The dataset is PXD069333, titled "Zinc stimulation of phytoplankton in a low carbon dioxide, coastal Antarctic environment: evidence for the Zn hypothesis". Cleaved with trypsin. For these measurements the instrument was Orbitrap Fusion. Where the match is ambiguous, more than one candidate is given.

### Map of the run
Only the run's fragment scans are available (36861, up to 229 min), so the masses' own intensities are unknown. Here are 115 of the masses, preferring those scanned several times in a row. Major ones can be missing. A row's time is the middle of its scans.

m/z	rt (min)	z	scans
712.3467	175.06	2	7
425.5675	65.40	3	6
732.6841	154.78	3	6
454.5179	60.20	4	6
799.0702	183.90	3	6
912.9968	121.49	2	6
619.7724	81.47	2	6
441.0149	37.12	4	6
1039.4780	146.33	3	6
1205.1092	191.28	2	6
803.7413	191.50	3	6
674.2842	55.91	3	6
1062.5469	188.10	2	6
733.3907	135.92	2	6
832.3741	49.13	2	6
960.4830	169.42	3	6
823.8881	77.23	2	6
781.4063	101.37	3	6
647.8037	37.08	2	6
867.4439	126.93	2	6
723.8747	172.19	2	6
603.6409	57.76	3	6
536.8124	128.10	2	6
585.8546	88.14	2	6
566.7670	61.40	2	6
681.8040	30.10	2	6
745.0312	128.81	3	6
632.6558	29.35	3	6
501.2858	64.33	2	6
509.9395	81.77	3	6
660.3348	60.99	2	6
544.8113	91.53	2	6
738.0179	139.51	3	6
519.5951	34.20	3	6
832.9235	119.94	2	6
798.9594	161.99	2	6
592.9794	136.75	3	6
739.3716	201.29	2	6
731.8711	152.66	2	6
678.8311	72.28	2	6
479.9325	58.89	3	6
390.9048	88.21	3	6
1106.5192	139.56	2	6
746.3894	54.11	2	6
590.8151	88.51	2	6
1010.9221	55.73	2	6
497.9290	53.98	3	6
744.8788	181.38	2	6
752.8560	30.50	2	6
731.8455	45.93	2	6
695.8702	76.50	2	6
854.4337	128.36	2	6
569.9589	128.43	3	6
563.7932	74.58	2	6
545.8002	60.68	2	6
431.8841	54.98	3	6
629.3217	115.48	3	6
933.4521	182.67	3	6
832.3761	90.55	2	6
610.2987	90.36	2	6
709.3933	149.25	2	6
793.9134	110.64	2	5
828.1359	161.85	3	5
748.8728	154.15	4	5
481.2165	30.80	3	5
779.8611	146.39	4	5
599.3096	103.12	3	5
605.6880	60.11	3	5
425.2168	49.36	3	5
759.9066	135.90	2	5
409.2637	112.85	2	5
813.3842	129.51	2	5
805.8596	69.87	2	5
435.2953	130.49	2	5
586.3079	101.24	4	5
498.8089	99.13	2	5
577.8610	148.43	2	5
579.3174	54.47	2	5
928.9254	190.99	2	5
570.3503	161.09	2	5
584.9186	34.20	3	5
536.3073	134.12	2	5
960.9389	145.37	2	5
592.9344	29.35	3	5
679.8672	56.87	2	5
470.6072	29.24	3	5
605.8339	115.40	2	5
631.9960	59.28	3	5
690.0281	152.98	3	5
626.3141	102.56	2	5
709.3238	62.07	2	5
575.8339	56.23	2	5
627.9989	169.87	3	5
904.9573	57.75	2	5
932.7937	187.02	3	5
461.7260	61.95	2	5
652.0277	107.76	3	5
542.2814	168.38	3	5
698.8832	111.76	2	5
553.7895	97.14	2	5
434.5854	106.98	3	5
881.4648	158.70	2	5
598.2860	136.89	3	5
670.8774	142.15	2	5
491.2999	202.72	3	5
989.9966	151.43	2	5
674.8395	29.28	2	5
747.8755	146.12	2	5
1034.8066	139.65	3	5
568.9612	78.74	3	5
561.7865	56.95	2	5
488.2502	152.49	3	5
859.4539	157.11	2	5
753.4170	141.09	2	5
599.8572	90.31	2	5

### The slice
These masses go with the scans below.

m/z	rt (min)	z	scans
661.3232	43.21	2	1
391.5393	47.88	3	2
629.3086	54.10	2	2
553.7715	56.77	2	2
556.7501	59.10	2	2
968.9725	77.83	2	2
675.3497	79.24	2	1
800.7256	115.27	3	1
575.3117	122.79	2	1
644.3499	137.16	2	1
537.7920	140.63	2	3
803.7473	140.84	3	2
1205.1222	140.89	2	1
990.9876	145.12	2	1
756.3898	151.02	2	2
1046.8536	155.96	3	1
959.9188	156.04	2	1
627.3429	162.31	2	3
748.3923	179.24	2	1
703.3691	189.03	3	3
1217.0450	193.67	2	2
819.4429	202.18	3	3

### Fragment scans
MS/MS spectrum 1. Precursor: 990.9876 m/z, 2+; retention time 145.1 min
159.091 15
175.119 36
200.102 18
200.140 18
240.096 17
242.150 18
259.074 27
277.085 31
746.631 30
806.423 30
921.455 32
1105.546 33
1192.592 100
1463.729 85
Fragment matches: y1 at 175.119, y7 at 806.423, y8 at 921.455, y10 at 1105.546, y11 at 1192.592, y14 at 1463.729, b2 at 277.085, b2-H2O at 259.074, int IQ at 242.150
Proposed sequence: EM(ox)IQTGISAIDTMNSVVR (good)

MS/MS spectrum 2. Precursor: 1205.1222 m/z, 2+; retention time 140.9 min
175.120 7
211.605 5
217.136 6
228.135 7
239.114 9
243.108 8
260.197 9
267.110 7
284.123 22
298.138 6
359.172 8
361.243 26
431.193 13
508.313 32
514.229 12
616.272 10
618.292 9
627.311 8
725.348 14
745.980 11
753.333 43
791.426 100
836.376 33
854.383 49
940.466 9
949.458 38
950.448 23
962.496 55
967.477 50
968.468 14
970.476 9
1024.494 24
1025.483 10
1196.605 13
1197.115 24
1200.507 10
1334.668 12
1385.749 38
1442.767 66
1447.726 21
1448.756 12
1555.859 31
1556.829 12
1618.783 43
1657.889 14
Fragment matches: y2 at 260.197, y3 at 361.243, y4 at 508.313, y7 at 791.426, y9 at 962.496, y13 at 1385.749, y14 at 1442.767, y15 at 1555.859, b3 at 359.172, b5 at 616.272, b6 at 753.333, b7 at 854.383, b8 at 967.477, b9 at 1024.494, b12 at 1334.668, b13 at 1447.726, b15 at 1618.783, b7-H2O at 836.376, b8-H2O at 949.458, b8-NH3 at 950.448, a2 at 217.136, prec-NH3++ at 1196.605, int NI at 228.135, int HT at 239.114, int NQ at 243.108, int EH at 267.110, int PGE at 284.123, int PGEF at 431.193, prec-NH3++ M+1 at 1197.115
Proposed sequence: LMNQEHTIGPVNIGNPGEFTIK (good)

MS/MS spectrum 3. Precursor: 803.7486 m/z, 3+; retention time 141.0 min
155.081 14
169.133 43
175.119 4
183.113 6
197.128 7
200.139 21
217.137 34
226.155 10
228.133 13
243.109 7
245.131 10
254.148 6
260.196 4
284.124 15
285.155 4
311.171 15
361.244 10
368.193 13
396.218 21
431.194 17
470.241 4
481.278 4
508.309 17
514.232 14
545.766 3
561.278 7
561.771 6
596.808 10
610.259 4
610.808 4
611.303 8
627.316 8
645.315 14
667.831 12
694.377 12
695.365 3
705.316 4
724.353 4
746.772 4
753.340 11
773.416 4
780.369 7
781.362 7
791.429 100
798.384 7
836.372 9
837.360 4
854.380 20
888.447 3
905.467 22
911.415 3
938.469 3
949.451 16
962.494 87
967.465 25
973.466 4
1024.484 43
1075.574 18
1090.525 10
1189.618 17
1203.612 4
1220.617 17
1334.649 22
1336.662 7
Same neutral mass as scan 2, in a different charge state and at about the same time. The peaks in common include scan 2's b8, b9, b12, y2, y3, y4, y7 and y9.
Fragment matches: y2 at 260.196, y3 at 361.244, y4 at 508.309, y6 at 694.377, y7 at 791.429, y7++ at 396.218, y8 at 905.467, y9 at 962.494, y10 at 1075.574, y11 at 1189.618, b2 at 245.131, b6 at 753.340, b7 at 854.380, b8 at 967.465, b9 at 1024.484, b10++ at 561.278, b11 at 1220.617, b11++ at 610.808, b12 at 1334.649, b12++ at 667.831, y7-H2O at 773.416, y8-NH3 at 888.447, b7-H2O at 836.372, b7-NH3 at 837.360, b8-H2O at 949.451, a2 at 217.137, int GP at 155.081, int PV-CO at 169.133, int PV at 197.128, int NI-CO at 200.139, int NI at 228.133, int NQ at 243.109, int GPV at 254.148, int PGE at 284.124, int NIG at 285.155, int PVN at 311.171, int GPVN at 368.193, int PGEF at 431.194, int PVNIG at 481.278
Proposed sequence: LMNQEHTIGPVNIGNPGEFTIK (firm)

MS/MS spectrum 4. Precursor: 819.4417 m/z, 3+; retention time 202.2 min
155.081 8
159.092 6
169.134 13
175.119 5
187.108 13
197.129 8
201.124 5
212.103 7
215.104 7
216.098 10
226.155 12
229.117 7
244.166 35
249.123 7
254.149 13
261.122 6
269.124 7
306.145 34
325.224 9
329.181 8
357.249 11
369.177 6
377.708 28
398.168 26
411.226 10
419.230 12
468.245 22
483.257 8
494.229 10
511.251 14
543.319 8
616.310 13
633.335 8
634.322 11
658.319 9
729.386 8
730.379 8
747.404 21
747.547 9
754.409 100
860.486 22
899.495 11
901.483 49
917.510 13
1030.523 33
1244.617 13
Fragment matches: y2 at 244.166, y3 at 357.249, y5 at 543.319, y6++ at 329.181, y7 at 754.409, y7++ at 377.708, y8 at 901.483, y9 at 1030.523, y11 at 1244.617, b3 at 306.145, b4 at 419.230, b6 at 634.322, b7 at 747.404, b8 at 860.486, b9 at 917.510, y2-H2O at 226.155, b6-H2O at 616.310, b7-H2O at 729.386, b7-NH3 at 730.379, b9-H2O at 899.495, int GP at 155.081, int PV-CO at 169.134, int VD-CO at 187.108, int PV at 197.129, int IS at 201.124, int PN at 212.103, int VD at 215.104, int SQ at 216.098, int VE at 229.117, int GPV at 254.149, int PNG at 269.124, int PNGE at 398.168, int PVVD at 411.226, int PNGEL at 511.251
Proposed sequence: TGFISQIIGPVVDVEFPNGELPK (firm)

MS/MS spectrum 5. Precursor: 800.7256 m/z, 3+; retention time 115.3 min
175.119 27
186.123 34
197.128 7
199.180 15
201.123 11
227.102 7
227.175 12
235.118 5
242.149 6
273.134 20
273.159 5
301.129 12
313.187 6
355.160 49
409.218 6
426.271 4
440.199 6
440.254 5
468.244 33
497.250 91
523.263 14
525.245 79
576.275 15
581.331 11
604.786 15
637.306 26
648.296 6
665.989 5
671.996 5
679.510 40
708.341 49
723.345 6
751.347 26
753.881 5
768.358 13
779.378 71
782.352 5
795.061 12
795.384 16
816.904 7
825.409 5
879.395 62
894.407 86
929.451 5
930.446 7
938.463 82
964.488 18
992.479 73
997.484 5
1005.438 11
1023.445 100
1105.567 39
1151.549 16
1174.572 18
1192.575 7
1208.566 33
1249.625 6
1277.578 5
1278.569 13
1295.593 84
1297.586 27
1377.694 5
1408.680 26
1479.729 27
Fragment matches: y1 at 175.119, y3 at 409.218, y4 at 523.263, y5 at 637.306, y6 at 708.341, y7 at 779.378, y8 at 894.407, y9 at 1023.445, y10 at 1151.549, y10++ at 576.275, y11 at 1208.566, y11++ at 604.786, y12 at 1295.593, y12++ at 648.296, y13 at 1408.680, y15++ at 825.409, y17++ at 938.463, b4 at 525.245, b6 at 751.347, b7 at 879.395, b7++ at 440.199, b8 at 992.479, b9 at 1105.567, b11 at 1249.625, b13++ at 753.881, y9-H2O at 1005.438, y12-H2O at 1277.578, y12-NH3 at 1278.569, y15-NH3++ at 816.904, y17-H2O++ at 929.451, b17-H2O++ at 930.446, a2 at 197.128, a4 at 497.250, a6 at 723.345, a8 at 964.488, int GK at 186.123, int LI-CO at 199.180, int IS at 201.123, int PE at 227.102, int LI at 227.175, int HP at 235.118, int QL at 242.149, int YH-CO at 273.134, int YH at 301.129, int PEQ at 355.160, int PEQL at 468.244, int PEQLI at 581.331
Proposed sequence: (pyro)-QLYHPEQLISGKEDAANNYAR (tentative); else (pyro)-QLYHPEQIISGKEDAANNYAR (tentative)

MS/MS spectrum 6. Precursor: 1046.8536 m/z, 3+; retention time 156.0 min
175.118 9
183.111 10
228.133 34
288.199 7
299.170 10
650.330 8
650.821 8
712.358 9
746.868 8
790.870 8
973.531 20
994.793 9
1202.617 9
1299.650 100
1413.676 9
Fragment matches: y1 at 175.118, y2 at 288.199, y8 at 973.531, y12 at 1299.650, y12++ at 650.330, b3 at 228.133, b4 at 299.170
Proposed sequence: GAVAFDQEGKDHPVQLFPGGDSELVQELR (good)

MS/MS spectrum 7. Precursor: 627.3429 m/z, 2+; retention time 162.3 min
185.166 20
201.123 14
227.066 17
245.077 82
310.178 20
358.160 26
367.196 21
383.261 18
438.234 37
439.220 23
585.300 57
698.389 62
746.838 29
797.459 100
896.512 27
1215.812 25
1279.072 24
Fragment matches: y2 at 310.178, y3 at 367.196, y4 at 438.234, y5 at 585.300, y6 at 698.389, y7 at 797.459, y8 at 896.512, b2 at 245.077, b3 at 358.160, b2-H2O at 227.066, b4-H2O at 439.220
Proposed sequence: EDLVVIFAGYK (firm)

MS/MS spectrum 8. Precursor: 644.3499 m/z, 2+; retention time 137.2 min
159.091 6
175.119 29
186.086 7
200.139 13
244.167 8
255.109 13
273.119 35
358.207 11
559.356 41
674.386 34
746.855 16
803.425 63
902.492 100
Fragment matches: y1 at 175.119, y5 at 559.356, y6 at 674.386, y7 at 803.425, y8 at 902.492, b3 at 273.119, b3-H2O at 255.109
Proposed sequence: ASNIVEDLGTLR (firm)

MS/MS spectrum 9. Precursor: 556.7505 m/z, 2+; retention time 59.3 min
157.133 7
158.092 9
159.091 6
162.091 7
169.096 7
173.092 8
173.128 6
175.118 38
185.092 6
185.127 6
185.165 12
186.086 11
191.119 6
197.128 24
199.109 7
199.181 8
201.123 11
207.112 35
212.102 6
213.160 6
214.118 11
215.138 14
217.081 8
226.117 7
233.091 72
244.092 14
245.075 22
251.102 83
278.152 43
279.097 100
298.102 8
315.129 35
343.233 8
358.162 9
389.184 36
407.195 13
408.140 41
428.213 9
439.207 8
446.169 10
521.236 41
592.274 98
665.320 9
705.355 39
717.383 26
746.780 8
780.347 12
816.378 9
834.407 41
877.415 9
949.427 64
Fragment matches: y2 at 278.152, y3 at 407.195, y4 at 521.236, y5 at 592.274, y6 at 705.355, y7 at 834.407, y8 at 949.427, b2 at 279.097, b3 at 408.140, y3-H2O at 389.184, y7-H2O at 816.378, a2 at 251.102, int IA-CO at 157.133, int AN-CO at 158.092, int IA at 185.127, int AN at 186.086, int DE-CO at 217.081, int NE at 244.092, int DE at 245.075, int ANE at 315.129, int DEI at 358.162, int EIAN at 428.213, int ANEM at 446.169
Proposed sequence: YDEIANEMK (firm)

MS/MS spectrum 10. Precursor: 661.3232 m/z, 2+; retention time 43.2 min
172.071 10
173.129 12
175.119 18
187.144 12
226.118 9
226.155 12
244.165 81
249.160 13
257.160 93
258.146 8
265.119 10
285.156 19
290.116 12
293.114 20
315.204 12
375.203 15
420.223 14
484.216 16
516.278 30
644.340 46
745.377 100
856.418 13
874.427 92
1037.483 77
Fragment matches: y2 at 244.165, y3 at 315.204, y6 at 516.278, y8 at 644.340, y9 at 745.377, y10 at 874.427, y11 at 1037.483, b3 at 172.071, b4 at 285.156, y2-H2O at 226.155, y10-H2O at 856.418, a4 at 257.160, int YE-CO at 265.119, int YE at 293.114
Proposed sequence: GGGLYETGAGGSAPK (firm)

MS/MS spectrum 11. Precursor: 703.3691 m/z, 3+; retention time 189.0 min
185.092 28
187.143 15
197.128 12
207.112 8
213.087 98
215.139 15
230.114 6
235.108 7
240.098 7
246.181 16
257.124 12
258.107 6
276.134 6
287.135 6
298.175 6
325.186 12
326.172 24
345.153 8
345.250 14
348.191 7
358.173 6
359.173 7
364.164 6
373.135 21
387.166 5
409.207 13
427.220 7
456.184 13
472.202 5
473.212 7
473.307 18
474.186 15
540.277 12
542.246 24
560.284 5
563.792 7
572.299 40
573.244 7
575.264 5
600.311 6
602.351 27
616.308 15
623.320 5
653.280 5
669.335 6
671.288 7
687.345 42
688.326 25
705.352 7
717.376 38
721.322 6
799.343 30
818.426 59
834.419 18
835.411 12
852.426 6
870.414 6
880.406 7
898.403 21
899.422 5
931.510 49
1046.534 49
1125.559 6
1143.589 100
Fragment matches: y2 at 246.181, y3 at 345.250, y4 at 473.307, y5 at 602.351, y6 at 717.376, y7 at 818.426, y8 at 931.510, y9 at 1046.534, y10 at 1143.589, y10++ at 572.299, b2 at 215.139, b7 at 705.352, b8 at 852.426, b2-H2O at 197.128, b3-H2O at 325.186, b3-NH3 at 326.172, b6-H2O at 600.311, b7-H2O at 687.345, b7-NH3 at 688.326, b8-H2O at 834.419, a2 at 187.143, int PD-CO at 185.092, int FS-CO at 207.112, int PD at 213.087, int TQ at 230.114, int FS at 235.108, int EQ-H2O at 240.098, int QGA at 257.124, int EQ at 258.107, int GAF at 276.134, int TQG at 287.135, int SFL at 348.191, int TQGA at 358.173, int DEQ at 373.135, int PDLT at 427.220, int DEQV at 472.202, int TDEQ at 474.186, int PDLTD at 542.246, int PDLTDE at 671.288
Proposed sequence: LTQGAFSFLPDLTDEQVVK (fair)

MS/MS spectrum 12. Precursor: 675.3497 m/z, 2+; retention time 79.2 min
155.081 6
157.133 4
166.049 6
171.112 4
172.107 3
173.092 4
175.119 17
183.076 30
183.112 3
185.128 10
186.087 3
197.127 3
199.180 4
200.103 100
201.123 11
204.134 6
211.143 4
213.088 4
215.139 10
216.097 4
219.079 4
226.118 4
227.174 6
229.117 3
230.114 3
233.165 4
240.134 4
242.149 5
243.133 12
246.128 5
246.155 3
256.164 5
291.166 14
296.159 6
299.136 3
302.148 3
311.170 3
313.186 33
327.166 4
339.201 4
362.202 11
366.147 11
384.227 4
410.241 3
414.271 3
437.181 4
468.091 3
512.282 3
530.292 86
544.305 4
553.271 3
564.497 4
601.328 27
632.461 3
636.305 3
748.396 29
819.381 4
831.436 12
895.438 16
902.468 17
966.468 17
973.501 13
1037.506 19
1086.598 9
Fragment matches: y2 at 204.134, y3 at 291.166, y4 at 362.202, y6 at 530.292, y7 at 601.328, y8 at 748.396, y9 at 895.438, y10 at 966.468, y11 at 1037.506, b2 at 200.103, b3 at 313.186, b4 at 384.227, y6-H2O at 512.282, y9-CH4SO at 831.436, y10-CH4SO at 902.468, y11-CH4SO at 973.501, y12-CH4SO at 1086.598, b2-NH3 at 183.076, b3-NH3 at 296.159, a2 at 172.107, int LA-CO at 157.133, int LA at 185.128, int ASG at 216.097, int AM(ox) at 219.079, int AAS at 230.114, int APA at 240.134, int QL at 242.149, int LAA at 256.164, int APAA at 311.170, int PAAS at 327.166, int AM(ox)F at 366.147, int AAM(ox)F at 437.181
Proposed sequence: AQLAAM(ox)FAPAASGK (firm)

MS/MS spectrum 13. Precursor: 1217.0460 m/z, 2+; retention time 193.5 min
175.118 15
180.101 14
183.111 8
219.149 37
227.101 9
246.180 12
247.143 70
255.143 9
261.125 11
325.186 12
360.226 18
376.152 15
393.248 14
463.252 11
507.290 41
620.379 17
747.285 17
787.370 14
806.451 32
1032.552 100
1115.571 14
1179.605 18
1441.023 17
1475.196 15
Fragment matches: y2 at 246.180, y3 at 393.248, y4 at 507.290, y5 at 620.379, y6 at 806.451, y8 at 1032.552, y9 at 1179.605, b2 at 247.143, b3 at 360.226, a2 at 219.149, int PE at 227.101, int LM(ox) at 261.125, int PEWLNF at 787.370
Proposed sequence: VFIMDDC(cam)EELM(ox)PEWLNFVK with an M+2 precursor (fair); else VFIM(ox)DDC(cam)EELMPEWLNFVK with an M+2 precursor (speculative)

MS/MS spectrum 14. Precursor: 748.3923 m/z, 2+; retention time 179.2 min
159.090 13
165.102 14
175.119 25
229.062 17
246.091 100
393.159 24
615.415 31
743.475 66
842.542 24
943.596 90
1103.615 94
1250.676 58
Fragment matches: y1 at 175.119, y5 at 615.415, y6 at 743.475, y7 at 842.542, y8 at 943.596, y9 at 1103.615, y10 at 1250.676, b2 at 246.091, b3 at 393.159, b2-NH3 at 229.062
Proposed sequence: MNFC(cam)TVQTLLLR (firm)

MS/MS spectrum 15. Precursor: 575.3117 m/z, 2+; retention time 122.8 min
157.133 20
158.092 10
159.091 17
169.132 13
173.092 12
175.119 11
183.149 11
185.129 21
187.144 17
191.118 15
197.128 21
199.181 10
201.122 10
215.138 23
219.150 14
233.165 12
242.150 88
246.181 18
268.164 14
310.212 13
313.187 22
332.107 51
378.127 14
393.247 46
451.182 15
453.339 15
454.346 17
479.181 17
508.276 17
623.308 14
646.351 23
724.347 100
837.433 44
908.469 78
Fragment matches: y2 at 246.181, y3 at 393.247, y4 at 508.276, y5 at 623.308, y6 at 724.347, y7 at 837.433, y8 at 908.469, b3 at 242.150, b4 at 313.187, int IA-CO at 157.133, int IA at 185.129, int LT-CO at 187.144, int LT-H2O at 197.128, int LT at 215.138, int TDD at 332.107, int DDF at 378.127
Proposed sequence: AGIALTDDFVK (firm)

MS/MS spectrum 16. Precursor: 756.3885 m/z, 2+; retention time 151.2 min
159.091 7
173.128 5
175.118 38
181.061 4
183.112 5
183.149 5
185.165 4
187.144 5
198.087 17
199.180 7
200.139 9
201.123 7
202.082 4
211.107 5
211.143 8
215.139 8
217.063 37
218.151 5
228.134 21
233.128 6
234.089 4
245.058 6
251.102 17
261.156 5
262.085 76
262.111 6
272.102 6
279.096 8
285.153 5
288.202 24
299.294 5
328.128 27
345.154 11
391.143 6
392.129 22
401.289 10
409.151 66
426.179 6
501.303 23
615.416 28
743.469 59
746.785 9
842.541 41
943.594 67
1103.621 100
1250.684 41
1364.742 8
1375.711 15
Compared with scan 14, this peptide measures about 15.99 Da heavier. Recurring here: scan 14's y1, y5, y6, y7, y8, y9 and y10. Shifted by that mass: that scan's b2 to 262.085, b3 to 409.151.
Fragment matches: y1 at 175.118, y2 at 288.202, y3 at 401.289, y5 at 615.416, y6 at 743.469, y7 at 842.541, y8 at 943.594, y9 at 1103.621, y10 at 1250.684, y11 at 1364.742, b2 at 262.085, b3 at 409.151, b2-CH4SO at 198.087, b2-NH3 at 245.058, b3-CH4SO at 345.154, b3-H2O at 391.143, b3-NH3 at 392.129, a2 at 234.089, int TV-CO at 173.128, int TV-H2O at 183.112, int TL-CO at 187.144, int VQ-CO at 200.139, int TV at 201.123, int TL at 215.139, int VQ at 228.134
Proposed sequence: M(ox)NFC(cam)TVQTLLLR (firm)

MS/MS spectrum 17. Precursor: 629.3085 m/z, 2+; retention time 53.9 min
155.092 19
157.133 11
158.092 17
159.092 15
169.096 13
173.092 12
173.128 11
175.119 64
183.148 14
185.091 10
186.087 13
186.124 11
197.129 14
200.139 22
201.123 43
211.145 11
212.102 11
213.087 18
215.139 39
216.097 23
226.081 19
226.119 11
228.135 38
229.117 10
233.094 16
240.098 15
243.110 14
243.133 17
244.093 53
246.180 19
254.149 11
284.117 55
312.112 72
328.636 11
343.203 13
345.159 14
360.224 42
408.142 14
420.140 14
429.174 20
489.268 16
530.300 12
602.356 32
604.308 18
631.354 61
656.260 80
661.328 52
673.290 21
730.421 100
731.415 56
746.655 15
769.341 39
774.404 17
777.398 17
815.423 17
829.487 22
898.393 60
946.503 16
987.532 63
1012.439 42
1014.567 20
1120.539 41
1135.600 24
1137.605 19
Fragment matches: y2 at 246.180, y3 at 360.224, y4 at 489.268, y5 at 602.356, y9 at 1120.539, b5 at 656.260, b5++ at 328.636, b6 at 769.341, b7 at 898.393, b8 at 1012.439, y3-NH3 at 343.203
Proposed sequence: HC(cam)NMILENVK (good)

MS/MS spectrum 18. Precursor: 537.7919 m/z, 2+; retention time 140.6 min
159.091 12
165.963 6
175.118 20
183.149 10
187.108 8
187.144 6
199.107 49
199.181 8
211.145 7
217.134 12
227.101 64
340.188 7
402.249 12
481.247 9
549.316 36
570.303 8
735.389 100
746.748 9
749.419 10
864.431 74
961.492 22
Fragment matches: no assignments
Proposed sequence: unassigned

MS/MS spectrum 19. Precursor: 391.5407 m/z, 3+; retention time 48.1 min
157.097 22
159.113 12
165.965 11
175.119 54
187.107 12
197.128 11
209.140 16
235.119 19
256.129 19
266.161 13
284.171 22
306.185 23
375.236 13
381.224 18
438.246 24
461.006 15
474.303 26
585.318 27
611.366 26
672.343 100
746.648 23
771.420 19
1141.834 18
Fragment matches: y2 at 284.171, y3 at 381.224, y4 at 438.246, y5 at 585.318, y6 at 672.343, y7 at 771.420, b2 at 157.097, y2-H2O at 266.161, int SV-CO at 159.113, int SV at 187.107, int PH at 235.119
Proposed sequence: VGASSVSFGPHK (firm)

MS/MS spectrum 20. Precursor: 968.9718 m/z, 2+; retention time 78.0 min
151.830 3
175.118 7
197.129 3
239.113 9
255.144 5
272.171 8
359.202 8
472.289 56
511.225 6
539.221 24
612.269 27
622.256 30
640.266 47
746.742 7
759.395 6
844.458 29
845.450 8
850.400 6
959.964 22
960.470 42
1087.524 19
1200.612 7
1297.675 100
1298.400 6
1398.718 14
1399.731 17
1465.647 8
Fragment matches: y1 at 175.118, y2 at 272.171, y3 at 359.202, y4 at 472.289, y8 at 844.458, y11 at 1087.524, y12 at 1200.612, y13 at 1297.675, y14 at 1398.718, b6 at 539.221, b7 at 640.266, b9 at 850.400, b16 at 1465.647, y2-NH3 at 255.144, y15-H2O++ at 759.395, b7-H2O at 622.256, a6 at 511.225, a7 at 612.269, prec-H2O++ at 959.964, prec-NH3++ at 960.470, int HT at 239.113, y14 M+1 at 1399.731
Proposed sequence: GTGGEHTPIGADGTVDISPR (good)

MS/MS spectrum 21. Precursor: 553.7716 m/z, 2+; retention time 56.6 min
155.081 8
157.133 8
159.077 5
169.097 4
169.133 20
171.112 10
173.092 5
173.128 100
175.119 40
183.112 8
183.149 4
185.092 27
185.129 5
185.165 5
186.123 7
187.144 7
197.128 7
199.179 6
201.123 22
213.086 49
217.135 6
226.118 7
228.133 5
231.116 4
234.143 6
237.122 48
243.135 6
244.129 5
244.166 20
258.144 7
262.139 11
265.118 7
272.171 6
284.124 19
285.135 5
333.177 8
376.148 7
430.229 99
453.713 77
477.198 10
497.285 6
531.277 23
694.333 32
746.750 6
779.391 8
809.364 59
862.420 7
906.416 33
Fragment matches: y2 at 262.139, y3 at 333.177, y4 at 430.229, y5 at 531.277, y6 at 694.333, y7 at 809.364, y8 at 906.416, y8++ at 453.713, b2 at 201.123, y2-H2O at 244.129, b2-H2O at 183.112, a2 at 173.128, int PA at 169.097, int PD-CO at 185.092, int PD at 213.086, int YT-CO at 237.122, int YT at 265.118, int PAD at 284.124, int PDY at 376.148, int PDYT at 477.198
Proposed sequence: SLPDYTPADK (firm)

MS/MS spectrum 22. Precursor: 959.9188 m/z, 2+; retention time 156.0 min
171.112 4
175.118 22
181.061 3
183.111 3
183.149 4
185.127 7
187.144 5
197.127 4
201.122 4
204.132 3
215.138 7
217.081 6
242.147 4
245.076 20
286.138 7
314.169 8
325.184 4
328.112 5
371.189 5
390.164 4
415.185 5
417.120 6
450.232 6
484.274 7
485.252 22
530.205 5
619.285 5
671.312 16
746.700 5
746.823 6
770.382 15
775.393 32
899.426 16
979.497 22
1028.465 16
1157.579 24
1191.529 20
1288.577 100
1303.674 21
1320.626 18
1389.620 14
Fragment matches: y1 at 175.118, y3 at 485.252, y5 at 671.312, y6 at 770.382, y7 at 899.426, y8 at 1028.465, y9 at 1191.529, y10 at 1288.577, y11 at 1389.620, b2 at 171.112, b3 at 286.138, b4 at 415.185, b5 at 530.205, int DT at 217.081, int DE at 245.076, int PYE at 390.164, int GDED at 417.120
Proposed sequence: LGDEDTPYEEVADFYR (firm)

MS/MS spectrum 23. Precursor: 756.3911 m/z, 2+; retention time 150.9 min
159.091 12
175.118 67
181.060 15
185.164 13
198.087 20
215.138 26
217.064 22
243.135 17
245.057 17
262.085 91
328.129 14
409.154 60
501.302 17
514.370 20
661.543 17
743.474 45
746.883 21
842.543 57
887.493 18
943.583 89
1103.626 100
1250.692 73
The same precursor as scan 16 and at about the same time. Shared peaks include that scan's b2, b3, y1, y6, y7, y8, y9 and y10.
Fragment matches: y1 at 175.118, y4 at 514.370, y6 at 743.474, y7 at 842.543, y8 at 943.583, y9 at 1103.626, y10 at 1250.692, b2 at 262.085, b3 at 409.154, b2-CH4SO at 198.087, b2-NH3 at 245.057, int TL at 215.138
Proposed sequence: M(ox)NFC(cam)TVQTLLLR (firm)

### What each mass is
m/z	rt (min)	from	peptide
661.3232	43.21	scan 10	GGGLYETGAGGSAPK
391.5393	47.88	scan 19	VGASSVSFGPHK
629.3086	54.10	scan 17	HC(cam)NMILENVK
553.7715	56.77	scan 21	SLPDYTPADK
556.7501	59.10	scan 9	YDEIANEMK
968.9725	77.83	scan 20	GTGGEHTPIGADGTVDISPR
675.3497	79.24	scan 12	AQLAAM(ox)FAPAASGK
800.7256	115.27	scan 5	(pyro)-QLYHPEQLISGKEDAANNYAR (I or L uncertain)
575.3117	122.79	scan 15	AGIALTDDFVK
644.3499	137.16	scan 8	ASNIVEDLGTLR
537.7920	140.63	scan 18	unknown
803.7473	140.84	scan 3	LMNQEHTIGPVNIGNPGEFTIK
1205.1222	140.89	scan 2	LMNQEHTIGPVNIGNPGEFTIK
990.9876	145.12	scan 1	EM(ox)IQTGISAIDTMNSVVR
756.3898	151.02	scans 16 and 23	M(ox)NFC(cam)TVQTLLLR
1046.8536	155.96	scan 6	GAVAFDQEGKDHPVQLFPGGDSELVQELR
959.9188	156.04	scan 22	LGDEDTPYEEVADFYR
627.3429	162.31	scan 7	EDLVVIFAGYK
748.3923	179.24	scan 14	MNFC(cam)TVQTLLLR
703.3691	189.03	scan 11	LTQGAFSFLPDLTDEQVVK (uncertain)
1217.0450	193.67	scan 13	VFIMDDC(cam)EELM(ox)PEWLNFVK with an M+2 precursor (site uncertain)
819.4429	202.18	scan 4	TGFISQIIGPVVDVEFPNGELPK